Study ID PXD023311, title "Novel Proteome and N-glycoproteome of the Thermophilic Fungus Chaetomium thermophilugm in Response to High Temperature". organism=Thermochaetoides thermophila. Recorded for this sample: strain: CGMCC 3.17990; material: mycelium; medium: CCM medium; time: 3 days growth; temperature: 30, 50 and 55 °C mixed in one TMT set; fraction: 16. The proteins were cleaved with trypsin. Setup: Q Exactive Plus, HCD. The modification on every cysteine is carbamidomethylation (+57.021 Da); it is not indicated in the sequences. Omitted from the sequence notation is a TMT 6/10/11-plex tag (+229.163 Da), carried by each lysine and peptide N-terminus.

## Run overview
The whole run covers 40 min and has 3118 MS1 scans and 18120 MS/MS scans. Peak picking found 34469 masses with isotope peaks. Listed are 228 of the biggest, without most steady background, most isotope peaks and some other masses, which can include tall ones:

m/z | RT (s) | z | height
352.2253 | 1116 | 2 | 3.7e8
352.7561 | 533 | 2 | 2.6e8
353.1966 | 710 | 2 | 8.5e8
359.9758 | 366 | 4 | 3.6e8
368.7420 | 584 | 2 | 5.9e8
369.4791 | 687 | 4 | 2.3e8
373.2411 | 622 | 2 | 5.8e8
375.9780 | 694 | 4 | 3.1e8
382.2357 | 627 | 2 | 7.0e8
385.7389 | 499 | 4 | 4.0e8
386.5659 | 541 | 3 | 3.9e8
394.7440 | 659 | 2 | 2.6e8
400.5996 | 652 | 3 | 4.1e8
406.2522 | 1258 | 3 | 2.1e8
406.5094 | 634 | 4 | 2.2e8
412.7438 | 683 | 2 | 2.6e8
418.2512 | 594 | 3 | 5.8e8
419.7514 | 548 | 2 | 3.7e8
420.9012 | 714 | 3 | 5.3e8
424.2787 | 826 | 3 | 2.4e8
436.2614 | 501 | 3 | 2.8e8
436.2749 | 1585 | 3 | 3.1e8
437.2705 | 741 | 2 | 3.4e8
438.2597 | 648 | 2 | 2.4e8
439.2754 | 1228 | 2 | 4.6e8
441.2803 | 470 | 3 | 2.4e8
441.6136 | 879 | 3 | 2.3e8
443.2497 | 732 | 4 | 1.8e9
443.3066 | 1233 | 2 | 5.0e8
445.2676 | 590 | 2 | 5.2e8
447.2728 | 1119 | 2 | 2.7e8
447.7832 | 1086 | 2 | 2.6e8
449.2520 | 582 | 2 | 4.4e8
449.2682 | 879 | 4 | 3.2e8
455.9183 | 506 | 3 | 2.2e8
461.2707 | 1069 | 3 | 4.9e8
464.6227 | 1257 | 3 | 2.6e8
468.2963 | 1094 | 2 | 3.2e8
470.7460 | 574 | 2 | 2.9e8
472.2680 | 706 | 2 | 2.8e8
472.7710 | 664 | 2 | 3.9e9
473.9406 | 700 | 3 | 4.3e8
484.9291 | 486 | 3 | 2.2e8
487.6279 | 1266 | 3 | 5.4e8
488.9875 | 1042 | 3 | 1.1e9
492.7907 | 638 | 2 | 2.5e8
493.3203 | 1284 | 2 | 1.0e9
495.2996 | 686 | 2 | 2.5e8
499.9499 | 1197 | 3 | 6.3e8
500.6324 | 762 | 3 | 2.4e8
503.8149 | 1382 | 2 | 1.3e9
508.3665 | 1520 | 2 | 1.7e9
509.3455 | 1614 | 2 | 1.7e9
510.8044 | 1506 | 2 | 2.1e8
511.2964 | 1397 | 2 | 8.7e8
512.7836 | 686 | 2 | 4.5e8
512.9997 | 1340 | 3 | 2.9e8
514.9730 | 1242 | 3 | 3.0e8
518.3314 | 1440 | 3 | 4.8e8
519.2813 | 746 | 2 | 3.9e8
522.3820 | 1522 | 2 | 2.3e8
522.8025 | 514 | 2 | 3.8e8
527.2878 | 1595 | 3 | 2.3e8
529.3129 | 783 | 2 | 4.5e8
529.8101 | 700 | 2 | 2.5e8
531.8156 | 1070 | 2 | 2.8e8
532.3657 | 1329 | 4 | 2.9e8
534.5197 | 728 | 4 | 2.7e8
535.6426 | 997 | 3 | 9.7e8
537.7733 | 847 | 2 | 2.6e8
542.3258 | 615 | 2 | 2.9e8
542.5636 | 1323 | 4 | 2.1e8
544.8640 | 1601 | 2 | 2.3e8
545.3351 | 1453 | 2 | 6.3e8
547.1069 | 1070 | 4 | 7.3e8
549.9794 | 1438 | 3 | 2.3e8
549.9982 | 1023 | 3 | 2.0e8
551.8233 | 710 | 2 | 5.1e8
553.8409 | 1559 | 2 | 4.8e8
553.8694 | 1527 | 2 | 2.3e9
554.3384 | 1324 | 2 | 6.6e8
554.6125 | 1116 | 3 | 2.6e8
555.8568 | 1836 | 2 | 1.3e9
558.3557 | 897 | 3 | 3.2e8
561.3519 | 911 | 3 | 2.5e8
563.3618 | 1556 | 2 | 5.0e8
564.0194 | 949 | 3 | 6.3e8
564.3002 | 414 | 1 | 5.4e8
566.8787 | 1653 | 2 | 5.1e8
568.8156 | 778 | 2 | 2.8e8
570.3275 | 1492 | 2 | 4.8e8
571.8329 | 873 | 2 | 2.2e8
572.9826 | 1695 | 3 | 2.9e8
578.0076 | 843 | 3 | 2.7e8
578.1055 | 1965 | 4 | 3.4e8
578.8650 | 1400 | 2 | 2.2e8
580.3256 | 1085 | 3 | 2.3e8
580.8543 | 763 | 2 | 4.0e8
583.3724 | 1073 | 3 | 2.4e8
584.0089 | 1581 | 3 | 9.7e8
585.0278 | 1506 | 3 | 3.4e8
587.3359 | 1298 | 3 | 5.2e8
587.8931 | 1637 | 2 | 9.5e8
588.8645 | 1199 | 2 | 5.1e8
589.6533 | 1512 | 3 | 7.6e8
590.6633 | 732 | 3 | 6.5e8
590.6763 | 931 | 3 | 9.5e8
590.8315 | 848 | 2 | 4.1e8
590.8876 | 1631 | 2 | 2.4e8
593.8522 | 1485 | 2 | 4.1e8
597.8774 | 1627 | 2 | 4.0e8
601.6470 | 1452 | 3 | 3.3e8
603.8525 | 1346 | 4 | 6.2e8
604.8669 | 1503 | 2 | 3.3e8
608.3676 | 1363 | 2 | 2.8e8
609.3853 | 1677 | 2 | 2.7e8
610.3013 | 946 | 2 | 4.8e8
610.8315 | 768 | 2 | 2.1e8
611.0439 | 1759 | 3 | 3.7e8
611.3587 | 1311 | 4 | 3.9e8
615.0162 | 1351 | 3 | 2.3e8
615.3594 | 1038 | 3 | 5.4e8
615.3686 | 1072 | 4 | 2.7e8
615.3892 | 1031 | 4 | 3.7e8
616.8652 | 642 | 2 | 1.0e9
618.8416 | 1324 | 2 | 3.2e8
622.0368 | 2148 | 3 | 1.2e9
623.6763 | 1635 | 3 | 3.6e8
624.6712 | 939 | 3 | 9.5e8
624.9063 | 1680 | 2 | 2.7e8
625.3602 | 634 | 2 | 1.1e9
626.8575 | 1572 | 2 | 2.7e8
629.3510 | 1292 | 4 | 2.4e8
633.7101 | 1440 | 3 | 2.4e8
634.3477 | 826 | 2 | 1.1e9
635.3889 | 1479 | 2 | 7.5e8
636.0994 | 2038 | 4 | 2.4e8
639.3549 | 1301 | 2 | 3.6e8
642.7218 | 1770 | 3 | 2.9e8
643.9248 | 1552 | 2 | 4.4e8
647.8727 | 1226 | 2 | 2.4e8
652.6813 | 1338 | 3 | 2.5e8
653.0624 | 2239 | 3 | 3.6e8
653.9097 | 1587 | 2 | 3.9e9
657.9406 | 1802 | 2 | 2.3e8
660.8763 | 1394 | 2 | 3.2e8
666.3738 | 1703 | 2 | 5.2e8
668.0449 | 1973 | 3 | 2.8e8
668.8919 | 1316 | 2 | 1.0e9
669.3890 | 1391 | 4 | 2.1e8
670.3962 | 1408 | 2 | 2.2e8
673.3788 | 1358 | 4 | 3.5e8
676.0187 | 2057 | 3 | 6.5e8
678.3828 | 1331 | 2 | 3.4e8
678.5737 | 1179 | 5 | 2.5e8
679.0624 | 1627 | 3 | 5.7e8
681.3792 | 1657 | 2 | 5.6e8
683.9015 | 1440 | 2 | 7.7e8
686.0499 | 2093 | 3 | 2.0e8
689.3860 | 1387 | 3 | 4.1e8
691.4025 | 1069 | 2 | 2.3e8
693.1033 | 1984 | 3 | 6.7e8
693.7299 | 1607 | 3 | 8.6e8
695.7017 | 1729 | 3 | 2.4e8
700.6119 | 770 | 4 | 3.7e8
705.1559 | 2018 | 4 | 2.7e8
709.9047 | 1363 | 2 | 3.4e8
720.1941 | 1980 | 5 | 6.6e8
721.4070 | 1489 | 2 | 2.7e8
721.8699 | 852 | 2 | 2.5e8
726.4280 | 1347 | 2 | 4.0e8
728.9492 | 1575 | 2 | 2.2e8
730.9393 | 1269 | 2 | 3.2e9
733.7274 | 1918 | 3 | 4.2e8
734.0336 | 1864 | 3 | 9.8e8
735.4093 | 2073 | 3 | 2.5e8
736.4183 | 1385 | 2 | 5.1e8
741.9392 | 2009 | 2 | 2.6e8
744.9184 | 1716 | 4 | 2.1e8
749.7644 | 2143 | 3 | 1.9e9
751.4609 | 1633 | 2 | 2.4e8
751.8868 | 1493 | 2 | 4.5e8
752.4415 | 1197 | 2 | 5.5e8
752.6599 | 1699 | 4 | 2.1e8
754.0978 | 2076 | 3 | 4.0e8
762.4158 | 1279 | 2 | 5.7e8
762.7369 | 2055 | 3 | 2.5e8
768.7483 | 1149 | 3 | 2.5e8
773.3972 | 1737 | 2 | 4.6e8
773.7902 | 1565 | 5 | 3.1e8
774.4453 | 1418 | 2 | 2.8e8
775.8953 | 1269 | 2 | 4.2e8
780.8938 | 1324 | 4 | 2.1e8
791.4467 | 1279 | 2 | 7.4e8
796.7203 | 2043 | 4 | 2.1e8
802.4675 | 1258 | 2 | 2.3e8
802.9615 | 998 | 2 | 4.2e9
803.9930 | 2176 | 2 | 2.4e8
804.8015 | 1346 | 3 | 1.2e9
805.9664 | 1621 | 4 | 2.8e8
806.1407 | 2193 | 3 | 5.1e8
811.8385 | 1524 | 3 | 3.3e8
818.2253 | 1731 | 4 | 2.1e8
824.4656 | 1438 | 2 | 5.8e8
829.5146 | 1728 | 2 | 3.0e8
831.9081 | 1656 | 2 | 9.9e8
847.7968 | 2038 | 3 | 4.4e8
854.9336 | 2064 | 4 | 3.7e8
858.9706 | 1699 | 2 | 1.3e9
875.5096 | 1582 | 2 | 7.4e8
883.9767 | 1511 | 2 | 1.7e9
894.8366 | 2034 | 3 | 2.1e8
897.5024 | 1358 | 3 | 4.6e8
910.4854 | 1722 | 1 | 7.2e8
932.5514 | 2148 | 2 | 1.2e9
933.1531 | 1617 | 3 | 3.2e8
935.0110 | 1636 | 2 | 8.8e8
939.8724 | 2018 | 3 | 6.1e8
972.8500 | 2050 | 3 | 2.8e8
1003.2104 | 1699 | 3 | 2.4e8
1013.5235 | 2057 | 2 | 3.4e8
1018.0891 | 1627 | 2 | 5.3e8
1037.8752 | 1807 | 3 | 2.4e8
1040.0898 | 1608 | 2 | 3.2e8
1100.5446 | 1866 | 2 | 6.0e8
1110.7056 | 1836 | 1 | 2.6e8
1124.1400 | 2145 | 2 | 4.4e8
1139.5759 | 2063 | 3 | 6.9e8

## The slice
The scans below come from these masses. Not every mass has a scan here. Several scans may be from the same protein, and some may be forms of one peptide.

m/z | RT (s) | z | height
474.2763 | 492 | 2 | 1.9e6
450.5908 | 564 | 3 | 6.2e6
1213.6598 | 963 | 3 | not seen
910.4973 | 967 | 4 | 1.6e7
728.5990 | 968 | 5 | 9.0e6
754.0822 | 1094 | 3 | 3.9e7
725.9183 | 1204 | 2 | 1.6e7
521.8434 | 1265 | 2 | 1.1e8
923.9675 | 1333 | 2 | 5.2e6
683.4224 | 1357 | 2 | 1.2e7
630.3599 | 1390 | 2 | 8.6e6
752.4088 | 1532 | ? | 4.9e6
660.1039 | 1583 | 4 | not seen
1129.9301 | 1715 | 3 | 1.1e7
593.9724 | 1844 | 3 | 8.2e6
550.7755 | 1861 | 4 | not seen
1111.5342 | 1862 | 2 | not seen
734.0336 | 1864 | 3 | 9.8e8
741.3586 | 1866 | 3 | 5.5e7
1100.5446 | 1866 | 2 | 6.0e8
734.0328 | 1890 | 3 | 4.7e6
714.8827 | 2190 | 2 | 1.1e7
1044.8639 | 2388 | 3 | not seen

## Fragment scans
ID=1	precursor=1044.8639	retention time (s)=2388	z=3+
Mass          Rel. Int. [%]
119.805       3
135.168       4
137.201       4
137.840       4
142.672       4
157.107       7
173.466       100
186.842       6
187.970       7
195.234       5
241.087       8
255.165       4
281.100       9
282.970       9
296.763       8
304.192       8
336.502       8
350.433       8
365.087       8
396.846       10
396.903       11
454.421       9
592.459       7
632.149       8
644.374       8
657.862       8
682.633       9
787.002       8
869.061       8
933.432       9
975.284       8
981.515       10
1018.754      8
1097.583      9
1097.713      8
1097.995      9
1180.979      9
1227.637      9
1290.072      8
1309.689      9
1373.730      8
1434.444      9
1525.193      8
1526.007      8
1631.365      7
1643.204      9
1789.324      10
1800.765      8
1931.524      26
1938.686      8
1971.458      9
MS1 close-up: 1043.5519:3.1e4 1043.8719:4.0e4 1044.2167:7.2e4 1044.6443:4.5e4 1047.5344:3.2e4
Peak assignments: none made
ID: not identified

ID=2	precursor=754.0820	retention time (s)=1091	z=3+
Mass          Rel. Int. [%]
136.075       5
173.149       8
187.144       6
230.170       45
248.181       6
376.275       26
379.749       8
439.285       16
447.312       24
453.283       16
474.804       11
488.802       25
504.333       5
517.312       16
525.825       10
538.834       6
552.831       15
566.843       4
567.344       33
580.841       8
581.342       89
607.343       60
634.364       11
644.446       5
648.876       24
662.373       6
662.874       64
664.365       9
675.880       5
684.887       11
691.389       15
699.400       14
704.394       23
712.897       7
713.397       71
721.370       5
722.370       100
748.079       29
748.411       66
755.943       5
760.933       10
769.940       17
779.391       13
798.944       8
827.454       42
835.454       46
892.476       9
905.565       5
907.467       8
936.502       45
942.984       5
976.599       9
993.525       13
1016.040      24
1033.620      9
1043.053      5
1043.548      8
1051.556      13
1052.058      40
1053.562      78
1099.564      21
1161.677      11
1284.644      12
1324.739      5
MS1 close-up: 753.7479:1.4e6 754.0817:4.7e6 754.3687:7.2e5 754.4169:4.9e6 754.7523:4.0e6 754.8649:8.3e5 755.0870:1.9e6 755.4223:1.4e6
Peak assignments: none made
ID: unknown

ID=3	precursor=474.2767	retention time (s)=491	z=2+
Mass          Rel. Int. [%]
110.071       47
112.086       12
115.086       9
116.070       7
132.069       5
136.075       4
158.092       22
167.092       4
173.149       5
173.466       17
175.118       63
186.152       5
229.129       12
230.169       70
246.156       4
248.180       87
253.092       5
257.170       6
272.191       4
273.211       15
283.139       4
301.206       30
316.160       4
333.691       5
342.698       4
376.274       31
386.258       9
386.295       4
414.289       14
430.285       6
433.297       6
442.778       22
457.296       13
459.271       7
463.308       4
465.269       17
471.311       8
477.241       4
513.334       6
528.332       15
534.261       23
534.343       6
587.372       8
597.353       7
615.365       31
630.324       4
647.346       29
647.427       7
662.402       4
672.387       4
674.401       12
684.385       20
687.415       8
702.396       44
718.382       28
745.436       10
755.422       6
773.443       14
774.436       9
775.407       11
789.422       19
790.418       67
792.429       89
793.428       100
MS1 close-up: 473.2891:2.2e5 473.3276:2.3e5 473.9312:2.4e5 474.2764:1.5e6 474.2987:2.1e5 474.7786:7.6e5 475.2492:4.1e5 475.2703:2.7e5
Peak assignments: 230.169 = whole tag, 175.118 = y1, 702.396 = b6, 615.365 = b5, 301.206 = b1, 647.346 = y7, 534.261 = y6, 158.092 = y1-NH3, 684.385 = b6-H2O, 465.269 = prec-H2O 2+, 528.332 = b4, 273.211 = a1, 414.289 = b2, 112.086 = imm. R-NH3, 674.401 = a6, 229.129 = y2-NH3, 587.372 = a5, 471.311 = b3, 597.353 = b5-H2O, 755.422 = b7-H2O, 316.160 = y3-NH3, 630.324 = y7-NH3, 477.241 = y5, 386.295 = a2, 246.156 = y2
ID: ALGGSSAR (99%)
Protein: 3'(2'),5'-bisphosphate nucleotidase (CTHT_0019330, G0S319, Chaetomium thermophilum)

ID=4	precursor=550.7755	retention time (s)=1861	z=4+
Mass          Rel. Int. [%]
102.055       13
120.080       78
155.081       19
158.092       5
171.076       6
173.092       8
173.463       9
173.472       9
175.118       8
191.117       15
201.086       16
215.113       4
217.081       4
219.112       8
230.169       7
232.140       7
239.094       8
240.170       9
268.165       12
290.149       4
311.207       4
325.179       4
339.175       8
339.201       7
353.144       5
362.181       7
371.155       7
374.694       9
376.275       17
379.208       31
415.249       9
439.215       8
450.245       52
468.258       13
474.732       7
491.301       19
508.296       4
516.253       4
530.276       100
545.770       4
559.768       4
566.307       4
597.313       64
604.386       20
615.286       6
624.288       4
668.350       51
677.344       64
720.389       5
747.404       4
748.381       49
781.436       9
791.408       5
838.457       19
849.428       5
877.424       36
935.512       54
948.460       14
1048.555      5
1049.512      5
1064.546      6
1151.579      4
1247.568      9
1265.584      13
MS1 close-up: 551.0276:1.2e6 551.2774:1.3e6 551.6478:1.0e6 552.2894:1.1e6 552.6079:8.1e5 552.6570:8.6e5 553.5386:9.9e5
Peak assignments: 530.276 = b3, 120.080 = imm. F, 677.344 = b4, 597.313 = y5, 935.512 = y9, 450.245 = y4, 668.350 = y6, 748.381 = b5, 877.424 = b6, 379.208 = y3, 155.081 = int. PG, 838.457 = y8, 201.086 = int. AE, 191.117 = int. FA-CO, 948.460 = b7, 1265.584 = b10, 102.055 = imm. E, 468.258 = y9 2+, 268.165 = int. PGL, 1247.568 = b10-H2O, 781.436 = y7, 415.249 = b2, 219.112 = int. FA, 173.092 = int. AT, 175.118 = y1, 362.181 = y3-NH3, 371.155 = int. SEPG, 339.201 = int. PGLA, 230.169 = whole tag, 232.140 = y2, 1064.546 = y10, 1049.512 = b8, 720.389 = a5, 849.428 = a6, 158.092 = y1-NH3, 215.113 = y2-NH3, 290.149 = int. AFA, 1151.579 = y11, 217.081 = int. SE
ID: GQDFAEATSEPGLAFAFGR (99%)
Protein: Aspartic-type endopeptidase-like protein (CTHT_0016370, G0S288, Chaetomium thermophilum)

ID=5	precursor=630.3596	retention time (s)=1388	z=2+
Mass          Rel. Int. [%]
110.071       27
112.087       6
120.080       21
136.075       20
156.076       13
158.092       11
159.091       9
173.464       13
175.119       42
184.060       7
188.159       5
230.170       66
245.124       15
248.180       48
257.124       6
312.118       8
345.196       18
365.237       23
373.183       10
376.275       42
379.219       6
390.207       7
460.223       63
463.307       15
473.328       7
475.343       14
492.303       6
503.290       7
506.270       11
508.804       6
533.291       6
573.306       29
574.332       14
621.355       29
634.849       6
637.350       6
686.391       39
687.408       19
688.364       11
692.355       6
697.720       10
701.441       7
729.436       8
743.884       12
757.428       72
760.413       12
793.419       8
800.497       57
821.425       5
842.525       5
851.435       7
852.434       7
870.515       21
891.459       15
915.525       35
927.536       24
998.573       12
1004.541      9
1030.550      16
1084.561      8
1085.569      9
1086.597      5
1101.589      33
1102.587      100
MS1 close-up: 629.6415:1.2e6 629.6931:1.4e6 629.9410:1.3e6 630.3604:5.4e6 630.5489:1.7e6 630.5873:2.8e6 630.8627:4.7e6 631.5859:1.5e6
Peak assignments: 757.428 = b5, 230.170 = whole tag, 460.223 = b2, 800.497 = y8, 175.119 = y1, 686.391 = b4, 915.525 = y9, 573.306 = b3, 621.355 = prec-H2O 2+, 927.536 = b7, 870.515 = b6, 687.408 = y7, 345.196 = b1, 245.124 = y2-NH3, 574.332 = y6, 998.573 = b8, 158.092 = y1-NH3, 373.183 = y4-NH3, 729.436 = a5, 390.207 = y4, 503.290 = y5, 112.087 = imm. R-NH3
ID: DDILALGASR (99%)
Protein: Uncharacterized protein (CTHT_0000280, G0RXT1, Chaetomium thermophilum)

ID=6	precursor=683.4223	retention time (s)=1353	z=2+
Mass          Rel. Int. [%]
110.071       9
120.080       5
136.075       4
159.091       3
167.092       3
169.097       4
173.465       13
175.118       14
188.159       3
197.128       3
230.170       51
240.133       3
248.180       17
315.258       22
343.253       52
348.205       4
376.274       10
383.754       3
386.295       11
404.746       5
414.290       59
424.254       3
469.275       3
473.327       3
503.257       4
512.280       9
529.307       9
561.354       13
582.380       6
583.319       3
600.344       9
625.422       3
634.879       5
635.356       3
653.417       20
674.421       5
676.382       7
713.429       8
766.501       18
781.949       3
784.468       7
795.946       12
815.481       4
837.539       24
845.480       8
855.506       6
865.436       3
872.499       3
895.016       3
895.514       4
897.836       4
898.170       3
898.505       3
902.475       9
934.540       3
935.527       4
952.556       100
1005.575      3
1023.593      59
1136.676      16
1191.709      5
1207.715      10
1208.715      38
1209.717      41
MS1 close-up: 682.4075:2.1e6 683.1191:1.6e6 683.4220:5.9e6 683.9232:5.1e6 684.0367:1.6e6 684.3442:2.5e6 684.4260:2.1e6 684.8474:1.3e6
Peak assignments: 952.556 = y10, 1023.593 = y11, 414.290 = b2, 343.253 = b1, 230.170 = whole tag, 837.539 = b7, 315.258 = a1, 653.417 = b5, 766.501 = b6, 175.118 = y1, 386.295 = a2, 512.280 = y5-NH3, 529.307 = y5, 600.344 = y6, 713.429 = y7, 784.468 = y8, 582.380 = b4, 855.506 = y9, 674.421 = prec-H2O 2+, 169.097 = int. AP, 935.527 = y10-NH3, 583.319 = y6-NH3, 1005.575 = y11-H2O, 424.254 = int. PAAIA, 934.540 = y10-H2O, 625.422 = a5, 240.133 = int. APA
ID: LAPAAIAPSLGR (99%)
Protein: Putative cap-binding protein (CTHT_0061970, G0SE05, Chaetomium thermophilum)

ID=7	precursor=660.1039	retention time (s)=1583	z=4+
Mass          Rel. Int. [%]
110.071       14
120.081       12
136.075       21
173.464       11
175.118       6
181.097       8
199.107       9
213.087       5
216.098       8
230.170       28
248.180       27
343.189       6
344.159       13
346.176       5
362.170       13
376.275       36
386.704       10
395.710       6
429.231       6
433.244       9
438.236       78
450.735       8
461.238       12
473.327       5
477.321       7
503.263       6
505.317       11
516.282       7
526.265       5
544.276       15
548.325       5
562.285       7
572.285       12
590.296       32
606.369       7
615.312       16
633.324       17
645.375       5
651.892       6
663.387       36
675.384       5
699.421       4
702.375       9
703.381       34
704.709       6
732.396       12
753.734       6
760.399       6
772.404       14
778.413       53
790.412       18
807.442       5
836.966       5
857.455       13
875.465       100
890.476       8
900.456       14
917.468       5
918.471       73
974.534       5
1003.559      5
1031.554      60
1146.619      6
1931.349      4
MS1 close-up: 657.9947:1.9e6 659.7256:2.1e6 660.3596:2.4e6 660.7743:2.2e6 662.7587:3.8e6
Peak assignments: none made
ID: no confident match

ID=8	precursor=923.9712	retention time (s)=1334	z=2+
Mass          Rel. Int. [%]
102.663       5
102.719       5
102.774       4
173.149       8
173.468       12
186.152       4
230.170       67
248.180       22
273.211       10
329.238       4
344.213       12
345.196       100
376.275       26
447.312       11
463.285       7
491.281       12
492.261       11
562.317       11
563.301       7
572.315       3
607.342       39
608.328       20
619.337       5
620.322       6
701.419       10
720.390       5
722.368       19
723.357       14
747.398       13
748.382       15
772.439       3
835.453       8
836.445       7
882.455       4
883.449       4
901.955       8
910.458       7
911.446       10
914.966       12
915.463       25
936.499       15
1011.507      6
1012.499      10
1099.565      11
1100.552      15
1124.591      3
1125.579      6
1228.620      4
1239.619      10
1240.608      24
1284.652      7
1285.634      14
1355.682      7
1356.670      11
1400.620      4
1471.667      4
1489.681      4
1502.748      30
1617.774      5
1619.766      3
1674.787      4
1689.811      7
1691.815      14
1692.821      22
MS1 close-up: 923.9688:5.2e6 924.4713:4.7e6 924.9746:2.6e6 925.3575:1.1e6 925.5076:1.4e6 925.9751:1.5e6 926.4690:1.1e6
Peak assignments: 345.196 = b1, 230.170 = whole tag, 607.342 = y3, 1502.748 = y11, 376.275 = y1, 915.463 = prec-NH3 2+, 1240.608 = b9, 722.368 = y4, 748.382 = b5, 936.499 = y6, 914.966 = prec-H2O 2+, 447.312 = y2, 1099.565 = y7, 492.261 = b2, 911.446 = b6, 1012.499 = b7, 835.453 = y5, 563.301 = b3, 1284.652 = y9, 1355.682 = y10, 1125.579 = b8, 620.322 = b4, 720.390 = a5, 883.449 = a6, 1400.620 = b10, 1471.667 = b11
ID: N[Deamidated]FAGQYTIDCAK (98%)
Protein: Aspartic-type endopeptidase-like protein (CTHT_0016370, G0S288, Chaetomium thermophilum)

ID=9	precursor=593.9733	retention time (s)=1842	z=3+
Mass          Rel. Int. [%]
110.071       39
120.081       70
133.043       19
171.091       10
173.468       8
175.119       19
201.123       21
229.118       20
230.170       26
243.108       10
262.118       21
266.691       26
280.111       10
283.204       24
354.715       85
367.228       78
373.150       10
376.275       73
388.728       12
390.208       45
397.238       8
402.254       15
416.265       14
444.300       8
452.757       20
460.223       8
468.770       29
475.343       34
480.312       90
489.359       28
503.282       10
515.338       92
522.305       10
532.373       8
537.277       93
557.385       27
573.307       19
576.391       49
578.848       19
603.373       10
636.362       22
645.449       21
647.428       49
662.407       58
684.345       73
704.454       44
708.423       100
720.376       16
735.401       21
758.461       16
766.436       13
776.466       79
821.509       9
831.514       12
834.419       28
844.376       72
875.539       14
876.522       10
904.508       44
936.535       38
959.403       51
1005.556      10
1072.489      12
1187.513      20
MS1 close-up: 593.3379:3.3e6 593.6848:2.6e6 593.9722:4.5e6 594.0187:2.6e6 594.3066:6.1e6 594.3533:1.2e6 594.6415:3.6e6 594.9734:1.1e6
Peak assignments: 708.423 = b4, 537.277 = y4, 480.312 = b2, 354.715 = b4 2+, 367.228 = b1, 684.345 = y5, 844.376 = y6, 120.081 = imm. F, 959.403 = y7, 390.208 = y3, 110.071 = imm. H, 936.535 = b6, 468.770 = b6 2+, 230.170 = whole tag, 201.123 = int. ID-CO, 229.118 = int. ID, 1187.513 = y9, 133.043 = imm. C(cam), 175.119 = y1, 402.254 = b5-H2O 2+, 1072.489 = y8, 821.509 = b5
ID: HLIDLDCFFSQR (99%)
Protein: Putative cap-binding protein (CTHT_0061970, G0SE05, Chaetomium thermophilum)

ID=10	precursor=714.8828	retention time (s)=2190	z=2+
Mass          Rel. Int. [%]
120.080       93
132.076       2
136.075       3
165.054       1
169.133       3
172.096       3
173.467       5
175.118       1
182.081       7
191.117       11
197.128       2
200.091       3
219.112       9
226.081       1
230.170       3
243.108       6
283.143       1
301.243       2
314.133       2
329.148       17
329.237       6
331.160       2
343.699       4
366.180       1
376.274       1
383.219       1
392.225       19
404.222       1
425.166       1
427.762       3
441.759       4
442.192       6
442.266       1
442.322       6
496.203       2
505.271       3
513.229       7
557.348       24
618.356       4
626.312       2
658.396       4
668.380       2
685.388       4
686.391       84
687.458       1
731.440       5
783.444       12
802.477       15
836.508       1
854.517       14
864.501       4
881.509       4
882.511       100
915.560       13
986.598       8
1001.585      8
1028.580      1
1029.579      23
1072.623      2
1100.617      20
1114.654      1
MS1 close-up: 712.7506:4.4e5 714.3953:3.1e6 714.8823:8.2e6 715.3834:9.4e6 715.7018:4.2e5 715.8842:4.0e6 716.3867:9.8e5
Peak assignments: 882.511 = b6, 120.080 = imm. F, 686.391 = b4, 557.348 = b3, 1029.579 = b7, 1100.617 = b8, 329.148 = y2, 854.517 = a6, 783.444 = b5, 191.117 = int. FA-CO, 219.112 = int. FA, 1001.585 = a7, 182.081 = y1, 442.322 = b2, 329.237 = b1, 864.501 = b6-H2O, 658.396 = a4, 230.170 = whole tag, 169.133 = int. PV-CO, 136.075 = imm. Y, 1072.623 = a8, 301.243 = a1, 668.380 = b4-H2O, 197.128 = int. PV, 366.180 = int. FAF
ID: VIDEPVFAFY (99%)
Protein: Aspartic-type endopeptidase-like protein (CTHT_0016370, G0S288, Chaetomium thermophilum)

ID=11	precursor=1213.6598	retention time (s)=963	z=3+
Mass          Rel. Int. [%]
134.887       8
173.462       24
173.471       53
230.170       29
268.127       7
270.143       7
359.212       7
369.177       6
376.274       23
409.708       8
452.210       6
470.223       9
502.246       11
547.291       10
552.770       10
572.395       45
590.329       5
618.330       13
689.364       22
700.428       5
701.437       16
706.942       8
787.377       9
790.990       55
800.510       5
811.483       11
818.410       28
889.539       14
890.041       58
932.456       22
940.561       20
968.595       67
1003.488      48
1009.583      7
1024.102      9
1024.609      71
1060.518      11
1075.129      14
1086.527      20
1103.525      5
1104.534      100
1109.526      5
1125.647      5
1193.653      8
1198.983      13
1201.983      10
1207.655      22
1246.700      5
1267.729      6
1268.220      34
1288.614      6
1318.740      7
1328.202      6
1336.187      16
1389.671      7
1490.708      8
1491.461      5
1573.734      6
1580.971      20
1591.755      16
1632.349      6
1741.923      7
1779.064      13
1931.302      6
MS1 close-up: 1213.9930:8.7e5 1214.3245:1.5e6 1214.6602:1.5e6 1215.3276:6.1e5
Peak assignments: 1104.534 = b9, 1024.609 = y16 2+, 968.595 = y7, 890.041 = y13 2+, 790.990 = y11 2+, 1003.488 = b8, 572.395 = y3, 1268.220 = y21 2+, 230.170 = whole tag, 818.410 = b6, 376.274 = y1, 689.364 = b5, 932.456 = b7, 1207.655 = prec-H2O 3+, 940.561 = y14 2+, 1580.971 = y11, 1086.527 = b9-H2O, 701.437 = y4, 1591.755 = b14, 1336.187 = b23 2+, 1075.129 = y17 2+, 618.330 = b4, 1779.064 = y13, 811.483 = int. PTPASK, 547.291 = b3, 1490.708 = b13, 706.942 = y9 2+, 270.143 = int. ATP, 1389.671 = b12, 1318.740 = y22 2+, 359.212 = b1, 1632.349 = b29 2+, 1288.614 = b11, 1573.734 = b14-H2O, 800.510 = y5, 1125.647 = y18 2+, 590.329 = a4
ID: ESTAAENATPSTTTPATPTPASKPAVEPVK (99%)
Protein: RNA polymerase II degradation factor 1 (CTHT_0035110, G0S6P4, Chaetomium thermophilum)

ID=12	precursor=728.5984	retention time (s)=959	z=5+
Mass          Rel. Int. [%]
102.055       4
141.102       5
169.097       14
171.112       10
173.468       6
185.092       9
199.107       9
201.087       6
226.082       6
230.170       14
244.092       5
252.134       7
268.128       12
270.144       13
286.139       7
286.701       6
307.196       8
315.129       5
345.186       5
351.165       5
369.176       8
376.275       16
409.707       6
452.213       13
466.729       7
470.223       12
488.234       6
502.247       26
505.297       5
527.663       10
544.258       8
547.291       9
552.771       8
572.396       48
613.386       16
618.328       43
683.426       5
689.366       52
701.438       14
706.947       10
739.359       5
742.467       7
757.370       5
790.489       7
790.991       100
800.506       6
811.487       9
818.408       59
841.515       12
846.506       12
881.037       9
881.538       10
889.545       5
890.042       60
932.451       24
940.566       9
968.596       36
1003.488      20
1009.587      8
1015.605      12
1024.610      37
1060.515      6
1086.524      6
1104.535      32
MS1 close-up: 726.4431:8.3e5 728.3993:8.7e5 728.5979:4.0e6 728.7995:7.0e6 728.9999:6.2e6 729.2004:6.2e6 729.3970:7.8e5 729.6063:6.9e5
The same neutral mass as scan 11, in a different charge state and at about the same time. Recurring here: that scan's y4, y5, y7, y9 2+, y11 2+, y13 2+, y14 2+ and y16 2+.
Peak assignments: 790.991 = y11 2+, 890.042 = y13 2+, 818.408 = b6, 689.366 = b5, 572.396 = y3, 618.328 = b4, 1024.610 = y16 2+, 968.596 = y7, 1104.535 = b9, 932.451 = b7, 1003.488 = b8, 376.275 = y1, 613.386 = int. PASK, 701.438 = y4, 169.097 = int. PA, 230.170 = whole tag, 270.144 = int. ATP, 268.128 = int. TPS-H2O, 1015.605 = y16-H2O 2+, 841.515 = y12 2+, 706.947 = y9 2+, 881.538 = y13-H2O 2+ isotope, 527.663 = y11 3+, 171.112 = int. AV, 199.107 = int. TP, 547.291 = b3, 185.092 = int. PS, 811.487 = int. PTPASK, 940.566 = y14 2+, 881.037 = y13-H2O 2+, 742.467 = y10 2+, 252.134 = int. ATP-H2O, 286.139 = int. TPS, 286.701 = y3 2+, 800.506 = y5, 1086.524 = b9-H2O, 226.082 = int. EN-H2O, 488.234 = int. PSTTT, 201.087 = int. AE, 315.129 = int. AEN, 244.092 = int. EN, 683.426 = y4-H2O, 141.102 = int. PA-CO, 102.055 = imm. E
ID: ESTAAENATPSTTTPATPTPASKPAVEPVK (99%)
Protein: RNA polymerase II degradation factor 1 (CTHT_0035110, G0S6P4, Chaetomium thermophilum)

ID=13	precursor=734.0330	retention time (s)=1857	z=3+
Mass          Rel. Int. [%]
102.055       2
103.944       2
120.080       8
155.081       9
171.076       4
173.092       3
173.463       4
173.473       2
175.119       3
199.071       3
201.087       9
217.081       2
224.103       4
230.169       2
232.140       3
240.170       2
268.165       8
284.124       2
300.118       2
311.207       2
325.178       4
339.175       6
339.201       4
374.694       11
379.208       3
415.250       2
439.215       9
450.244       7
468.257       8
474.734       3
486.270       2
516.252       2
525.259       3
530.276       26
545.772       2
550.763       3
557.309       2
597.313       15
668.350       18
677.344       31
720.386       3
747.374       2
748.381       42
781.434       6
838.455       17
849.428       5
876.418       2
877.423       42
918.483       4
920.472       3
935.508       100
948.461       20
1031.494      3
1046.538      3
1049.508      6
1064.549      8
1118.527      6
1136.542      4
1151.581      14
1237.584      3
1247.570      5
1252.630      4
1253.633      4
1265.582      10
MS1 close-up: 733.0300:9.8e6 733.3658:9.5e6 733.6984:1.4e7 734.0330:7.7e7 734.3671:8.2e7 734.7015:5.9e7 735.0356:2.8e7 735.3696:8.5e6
Same neutral mass as scan 4, at another charge and at about the same time. Shared peaks include scan 4's y5, y6, y7, y8, y9, y9 2+, y10 and y11.
Peak assignments: 935.508 = y9, 877.423 = b6, 748.381 = b5, 677.344 = b4, 530.276 = b3, 948.461 = b7, 668.350 = y6, 838.455 = y8, 597.313 = y5, 1151.581 = y11, 1265.582 = b10, 155.081 = int. PG, 201.087 = int. AE, 468.257 = y9 2+, 1064.549 = y10, 268.165 = int. PGL, 120.080 = imm. F, 450.244 = y4, 781.434 = y7, 1049.508 = b8, 1118.527 = b9-H2O, 1247.570 = b10-H2O, 849.428 = a6, 1253.633 = y12 isotope, 339.201 = int. PGLA, 1252.630 = y12, 918.483 = y9-NH3, 1136.542 = b9, 720.386 = a5, 379.208 = y3, 175.119 = y1, 1031.494 = b8-H2O, 199.071 = int. SE-H2O, 1237.584 = a10, 173.092 = int. AT, 232.140 = y2, 1046.538 = y10-H2O, 415.250 = b2, 217.081 = int. SE, 230.169 = whole tag, 102.055 = imm. E, 557.309 = int. PGLAFA, 486.270 = int. PGLAF, 284.124 = int. EPG
ID: GQDFAEATSEPGLAFAFGR (99%)
Protein: Aspartic-type endopeptidase-like protein (CTHT_0016370, G0S288, Chaetomium thermophilum)

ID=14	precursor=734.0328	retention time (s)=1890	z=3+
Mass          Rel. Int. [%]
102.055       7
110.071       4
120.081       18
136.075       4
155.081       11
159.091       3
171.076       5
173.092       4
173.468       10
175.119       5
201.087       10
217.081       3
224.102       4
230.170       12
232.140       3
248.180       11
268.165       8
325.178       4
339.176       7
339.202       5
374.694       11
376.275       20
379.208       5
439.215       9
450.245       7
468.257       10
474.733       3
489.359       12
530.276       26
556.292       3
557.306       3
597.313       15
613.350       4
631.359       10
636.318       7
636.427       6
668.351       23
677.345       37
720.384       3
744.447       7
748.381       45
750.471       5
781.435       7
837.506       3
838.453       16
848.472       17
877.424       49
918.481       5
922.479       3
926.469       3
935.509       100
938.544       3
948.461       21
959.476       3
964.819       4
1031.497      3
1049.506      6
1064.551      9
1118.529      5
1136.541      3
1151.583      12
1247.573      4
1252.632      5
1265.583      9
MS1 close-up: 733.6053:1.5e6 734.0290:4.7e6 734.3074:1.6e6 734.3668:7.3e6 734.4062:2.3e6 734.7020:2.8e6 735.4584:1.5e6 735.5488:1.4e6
The same precursor as scan 13. Shared peaks include that scan's y6, y7, y8, y9, y9 2+, y10, y11 and y12.
Peak assignments: 935.509 = y9, 877.424 = b6, 748.381 = b5, 677.345 = b4, 530.276 = b3, 668.351 = y6, 948.461 = b7, 120.081 = imm. F, 838.453 = y8, 597.313 = y5, 230.170 = whole tag, 1151.583 = y11, 155.081 = int. PG, 201.087 = int. AE, 468.257 = y9 2+, 1064.551 = y10, 1265.583 = b10, 268.165 = int. PGL, 450.245 = y4, 102.055 = imm. E, 781.435 = y7, 1049.506 = b8, 175.119 = y1, 1118.529 = b9-H2O, 339.202 = int. PGLA, 918.481 = y9-NH3, 1252.632 = y12, 379.208 = y3, 173.092 = int. AT, 1247.573 = b10-H2O, 1031.497 = b8-H2O, 557.306 = int. PGLAFA, 232.140 = y2, 720.384 = a5, 1136.541 = b9, 217.081 = int. SE
ID: GQDFAEATSEPGLAFAFGR (99%)
Protein: Aspartic-type endopeptidase-like protein (CTHT_0016370, G0S288, Chaetomium thermophilum)

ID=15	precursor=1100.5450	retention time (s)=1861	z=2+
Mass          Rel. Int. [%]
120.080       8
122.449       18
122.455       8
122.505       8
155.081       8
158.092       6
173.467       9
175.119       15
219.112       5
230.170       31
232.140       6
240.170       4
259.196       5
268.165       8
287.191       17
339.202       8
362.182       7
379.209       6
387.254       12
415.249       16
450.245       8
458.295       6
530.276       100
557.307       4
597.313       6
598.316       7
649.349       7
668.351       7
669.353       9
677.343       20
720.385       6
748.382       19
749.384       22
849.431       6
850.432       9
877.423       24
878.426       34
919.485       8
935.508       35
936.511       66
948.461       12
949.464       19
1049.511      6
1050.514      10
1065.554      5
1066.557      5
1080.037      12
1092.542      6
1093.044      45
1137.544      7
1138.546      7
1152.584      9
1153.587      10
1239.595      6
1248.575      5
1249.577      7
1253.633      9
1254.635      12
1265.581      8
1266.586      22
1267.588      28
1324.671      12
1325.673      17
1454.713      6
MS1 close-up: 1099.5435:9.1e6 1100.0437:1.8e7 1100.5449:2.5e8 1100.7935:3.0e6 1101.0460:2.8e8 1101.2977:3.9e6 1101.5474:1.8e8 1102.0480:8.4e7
The same neutral mass as scan 14, in a different charge state and at about the same time. The peaks in common include scan 14's b10, y1, y2, y3, y4, y5, y6 and y9.
Peak assignments: 530.276 = b3, 935.508 = y9, 230.170 = whole tag, 877.423 = b6, 677.343 = b4, 748.382 = b5, 287.191 = b1, 415.249 = b2, 175.119 = y1, 948.461 = b7, 387.254 = a2, 339.202 = int. PGLA, 120.080 = imm. F, 450.245 = y4, 1265.581 = b10, 268.165 = int. PGL, 668.351 = y6, 649.349 = a4, 362.182 = y3-NH3, 849.431 = a6, 232.140 = y2, 597.313 = y5, 1049.511 = b8, 158.092 = y1-NH3, 379.209 = y3, 720.385 = a5, 259.196 = a1, 557.307 = int. PGLAFA
ID: GQDFAEATSEPGLAFAFGR (99%)
Protein: Aspartic-type endopeptidase-like protein (CTHT_0016370, G0S288, Chaetomium thermophilum)

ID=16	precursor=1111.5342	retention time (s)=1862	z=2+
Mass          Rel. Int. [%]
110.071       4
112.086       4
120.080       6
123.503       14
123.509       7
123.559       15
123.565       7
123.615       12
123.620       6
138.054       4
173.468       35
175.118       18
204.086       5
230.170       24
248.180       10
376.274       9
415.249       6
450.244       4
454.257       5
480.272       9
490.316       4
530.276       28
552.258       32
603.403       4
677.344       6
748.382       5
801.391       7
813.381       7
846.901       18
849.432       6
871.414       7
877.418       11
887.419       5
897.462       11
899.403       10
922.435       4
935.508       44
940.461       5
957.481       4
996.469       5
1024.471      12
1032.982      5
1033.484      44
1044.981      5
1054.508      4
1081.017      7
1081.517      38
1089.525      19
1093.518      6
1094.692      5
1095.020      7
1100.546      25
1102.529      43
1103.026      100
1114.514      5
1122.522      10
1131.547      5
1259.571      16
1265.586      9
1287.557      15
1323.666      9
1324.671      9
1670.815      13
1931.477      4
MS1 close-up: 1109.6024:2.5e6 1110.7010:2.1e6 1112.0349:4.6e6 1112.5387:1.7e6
Peak assignments: 1103.026 = prec-NH3 2+, 935.508 = y9, 1102.529 = prec-H2O 2+, 530.276 = b3, 230.170 = whole tag, 175.118 = y1, 846.901 = y16 2+, 1259.571 = a10, 1287.557 = b10, 899.403 = b6, 1324.671 = y13 isotope, 1323.666 = y13, 871.414 = a6, 677.344 = b4, 415.249 = b2, 120.080 = imm. F, 748.382 = b5, 112.086 = imm. R-NH3, 450.244 = y4
ID: GQDFAEATSEPGLAFAFGR, carrying a sodium ion in place of a proton (+21.982 Da) at an undetermined site (40%); anything else (60%)
Protein: Aspartic-type endopeptidase-like protein (CTHT_0016370, G0S288, Chaetomium thermophilum), if the peptide is right

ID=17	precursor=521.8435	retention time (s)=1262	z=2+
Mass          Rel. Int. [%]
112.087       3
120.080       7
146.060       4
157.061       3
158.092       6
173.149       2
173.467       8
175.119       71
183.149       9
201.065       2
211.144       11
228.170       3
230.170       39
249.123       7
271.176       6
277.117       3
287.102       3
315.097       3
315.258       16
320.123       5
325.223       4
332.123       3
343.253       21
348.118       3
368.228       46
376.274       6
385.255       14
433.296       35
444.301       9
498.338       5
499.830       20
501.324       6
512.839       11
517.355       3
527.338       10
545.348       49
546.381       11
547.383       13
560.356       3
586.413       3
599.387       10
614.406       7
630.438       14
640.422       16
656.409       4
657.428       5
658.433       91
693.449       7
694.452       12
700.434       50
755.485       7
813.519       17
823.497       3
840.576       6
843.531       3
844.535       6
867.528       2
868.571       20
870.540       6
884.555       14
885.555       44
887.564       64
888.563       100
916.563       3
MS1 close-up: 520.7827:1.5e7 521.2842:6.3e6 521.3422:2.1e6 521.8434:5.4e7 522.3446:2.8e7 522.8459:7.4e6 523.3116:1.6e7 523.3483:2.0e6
Peak assignments: 658.433 = b4, 175.119 = y1, 700.434 = y6, 545.348 = b3, 368.228 = y3-NH3, 230.170 = whole tag, 343.253 = b1, 868.571 = b6, 315.258 = a1, 640.422 = b4-H2O, 385.255 = y3, 630.438 = a4, 512.839 = prec-H2O 2+, 211.144 = int. IP, 599.387 = y5, 527.338 = b3-H2O, 183.149 = int. IP-CO, 444.301 = b2, 755.485 = b5, 158.092 = y1-NH3, 840.576 = a6, 271.176 = y2-NH3, 498.338 = y4, 112.087 = imm. R-NH3, 517.355 = a3
ID: ITTIPLR (99%)
Protein: Aspartic-type endopeptidase-like protein (CTHT_0016370, G0S288, Chaetomium thermophilum)

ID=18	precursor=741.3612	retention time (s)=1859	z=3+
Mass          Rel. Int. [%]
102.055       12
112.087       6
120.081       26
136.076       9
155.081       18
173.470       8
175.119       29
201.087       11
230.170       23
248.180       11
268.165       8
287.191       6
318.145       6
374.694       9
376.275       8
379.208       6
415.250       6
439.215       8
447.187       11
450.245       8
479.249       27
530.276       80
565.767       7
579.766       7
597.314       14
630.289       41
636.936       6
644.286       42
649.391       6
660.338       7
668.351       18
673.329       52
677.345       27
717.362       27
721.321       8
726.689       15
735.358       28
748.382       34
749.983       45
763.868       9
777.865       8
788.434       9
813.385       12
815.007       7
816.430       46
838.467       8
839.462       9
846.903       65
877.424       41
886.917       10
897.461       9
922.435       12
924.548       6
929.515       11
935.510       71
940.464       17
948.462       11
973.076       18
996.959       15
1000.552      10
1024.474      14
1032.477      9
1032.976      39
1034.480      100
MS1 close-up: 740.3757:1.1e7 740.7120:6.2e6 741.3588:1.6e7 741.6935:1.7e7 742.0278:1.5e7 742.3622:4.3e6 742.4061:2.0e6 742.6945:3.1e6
Against scan 13, the neutral mass is about 21.98 Da heavier. Shared peaks include scan 13's b6, b7, y1, y3, y4, y5, y6 and y9.
Peak assignments: 530.276 = b3, 935.510 = y9, 846.903 = y16 2+, 673.329 = y13 2+, 877.424 = b6, 748.382 = b5, 175.119 = y1, 735.358 = prec-H2O 3+, 677.345 = b4, 120.081 = imm. F, 230.170 = whole tag, 668.351 = y6, 155.081 = int. PG, 597.314 = y5, 102.055 = imm. E, 948.462 = b7, 201.087 = int. AE, 1032.477 = b8-NH3, 450.245 = y4, 268.165 = int. PGL, 287.191 = b1, 112.087 = imm. R-NH3, 379.208 = y3, 415.250 = b2
ID: GQDFAEATSEPGLAFAFGR, carrying a sodium ion in place of a proton (+21.982 Da) at an undetermined site (90%)
Protein: Aspartic-type endopeptidase-like protein (CTHT_0016370, G0S288, Chaetomium thermophilum)

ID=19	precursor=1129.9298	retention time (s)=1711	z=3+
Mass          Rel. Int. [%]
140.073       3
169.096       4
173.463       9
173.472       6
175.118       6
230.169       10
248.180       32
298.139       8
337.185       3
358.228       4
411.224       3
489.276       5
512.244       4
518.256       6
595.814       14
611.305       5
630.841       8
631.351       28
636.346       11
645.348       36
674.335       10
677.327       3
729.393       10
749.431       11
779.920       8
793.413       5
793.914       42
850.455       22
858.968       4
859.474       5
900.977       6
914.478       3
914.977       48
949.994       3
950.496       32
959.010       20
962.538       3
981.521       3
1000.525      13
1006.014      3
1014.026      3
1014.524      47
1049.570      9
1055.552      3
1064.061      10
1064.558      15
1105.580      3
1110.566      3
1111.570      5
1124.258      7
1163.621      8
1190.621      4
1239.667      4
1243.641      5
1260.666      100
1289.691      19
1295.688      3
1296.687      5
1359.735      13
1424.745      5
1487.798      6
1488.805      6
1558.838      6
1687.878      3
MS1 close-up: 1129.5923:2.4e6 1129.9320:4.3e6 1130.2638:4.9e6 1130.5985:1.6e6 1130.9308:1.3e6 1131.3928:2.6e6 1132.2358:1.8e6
Peak assignments: none made
ID: no peptide assigned

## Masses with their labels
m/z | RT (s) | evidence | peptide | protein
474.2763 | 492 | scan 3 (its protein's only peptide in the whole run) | ALGGSSAR | 3'(2'),5'-bisphosphate nucleotidase (G0S319) (rests on one peptide)
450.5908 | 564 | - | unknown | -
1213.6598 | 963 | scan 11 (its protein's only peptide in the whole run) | ESTAAENATPSTTTPATPTPASKPAVEPVK | RNA polymerase II degradation factor 1 (G0S6P4) (rests on one peptide)
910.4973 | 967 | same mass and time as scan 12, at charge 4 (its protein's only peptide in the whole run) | ESTAAENATPSTTTPATPTPASKPAVEPVK | RNA polymerase II degradation factor 1 (G0S6P4) (rests on one peptide)
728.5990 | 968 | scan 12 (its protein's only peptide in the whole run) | ESTAAENATPSTTTPATPTPASKPAVEPVK | RNA polymerase II degradation factor 1 (G0S6P4) (rests on one peptide)
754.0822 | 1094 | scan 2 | unknown | -
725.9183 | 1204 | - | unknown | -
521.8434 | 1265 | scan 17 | ITTIPLR | Aspartic-type endopeptidase-like protein (G0S288)
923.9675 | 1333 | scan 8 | N[Deamidated]FAGQYTIDCAK | Aspartic-type endopeptidase-like protein (G0S288)
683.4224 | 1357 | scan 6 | LAPAAIAPSLGR | Putative cap-binding protein (G0SE05)
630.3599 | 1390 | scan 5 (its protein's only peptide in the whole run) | DDILALGASR | Uncharacterized protein (G0RXT1) (rests on one peptide)
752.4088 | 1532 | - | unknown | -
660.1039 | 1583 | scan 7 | unknown | -
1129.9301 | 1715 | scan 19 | unknown | -
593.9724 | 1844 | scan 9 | HLIDLDCFFSQR | Putative cap-binding protein (G0SE05)
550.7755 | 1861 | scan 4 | GQDFAEATSEPGLAFAFGR | Aspartic-type endopeptidase-like protein (G0S288)
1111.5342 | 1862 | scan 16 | GQDFAEATSEPGLAFAFGR with a sodium ion in place of a proton (+21.982 Da) (unlocalised) (only a guess) | Aspartic-type endopeptidase-like protein (G0S288), if the peptide is right
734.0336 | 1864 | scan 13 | GQDFAEATSEPGLAFAFGR | Aspartic-type endopeptidase-like protein (G0S288)
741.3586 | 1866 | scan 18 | GQDFAEATSEPGLAFAFGR with a sodium ion in place of a proton (+21.982 Da) (unlocalised) | Aspartic-type endopeptidase-like protein (G0S288)
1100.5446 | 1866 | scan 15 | GQDFAEATSEPGLAFAFGR | Aspartic-type endopeptidase-like protein (G0S288)
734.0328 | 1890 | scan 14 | GQDFAEATSEPGLAFAFGR | Aspartic-type endopeptidase-like protein (G0S288)
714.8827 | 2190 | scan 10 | VIDEPVFAFY | Aspartic-type endopeptidase-like protein (G0S288)
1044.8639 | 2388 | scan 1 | unknown | -

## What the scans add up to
- Scans 4, 8, 10, 13, 14, 15, 17 and 18: 4 peptides of Aspartic-type endopeptidase-like protein (CTHT_0016370, G0S288, Chaetomium thermophilum). These scans cover residues 170-188, 217-226, 250-256 and 310-321 of its 396 residues. Scan 16 may belong here too.
- Scans 6 and 9: 2 peptides of Putative cap-binding protein (CTHT_0061970, G0SE05, Chaetomium thermophilum). These scans cover residues 360-371 and 430-441 of its 841 residues.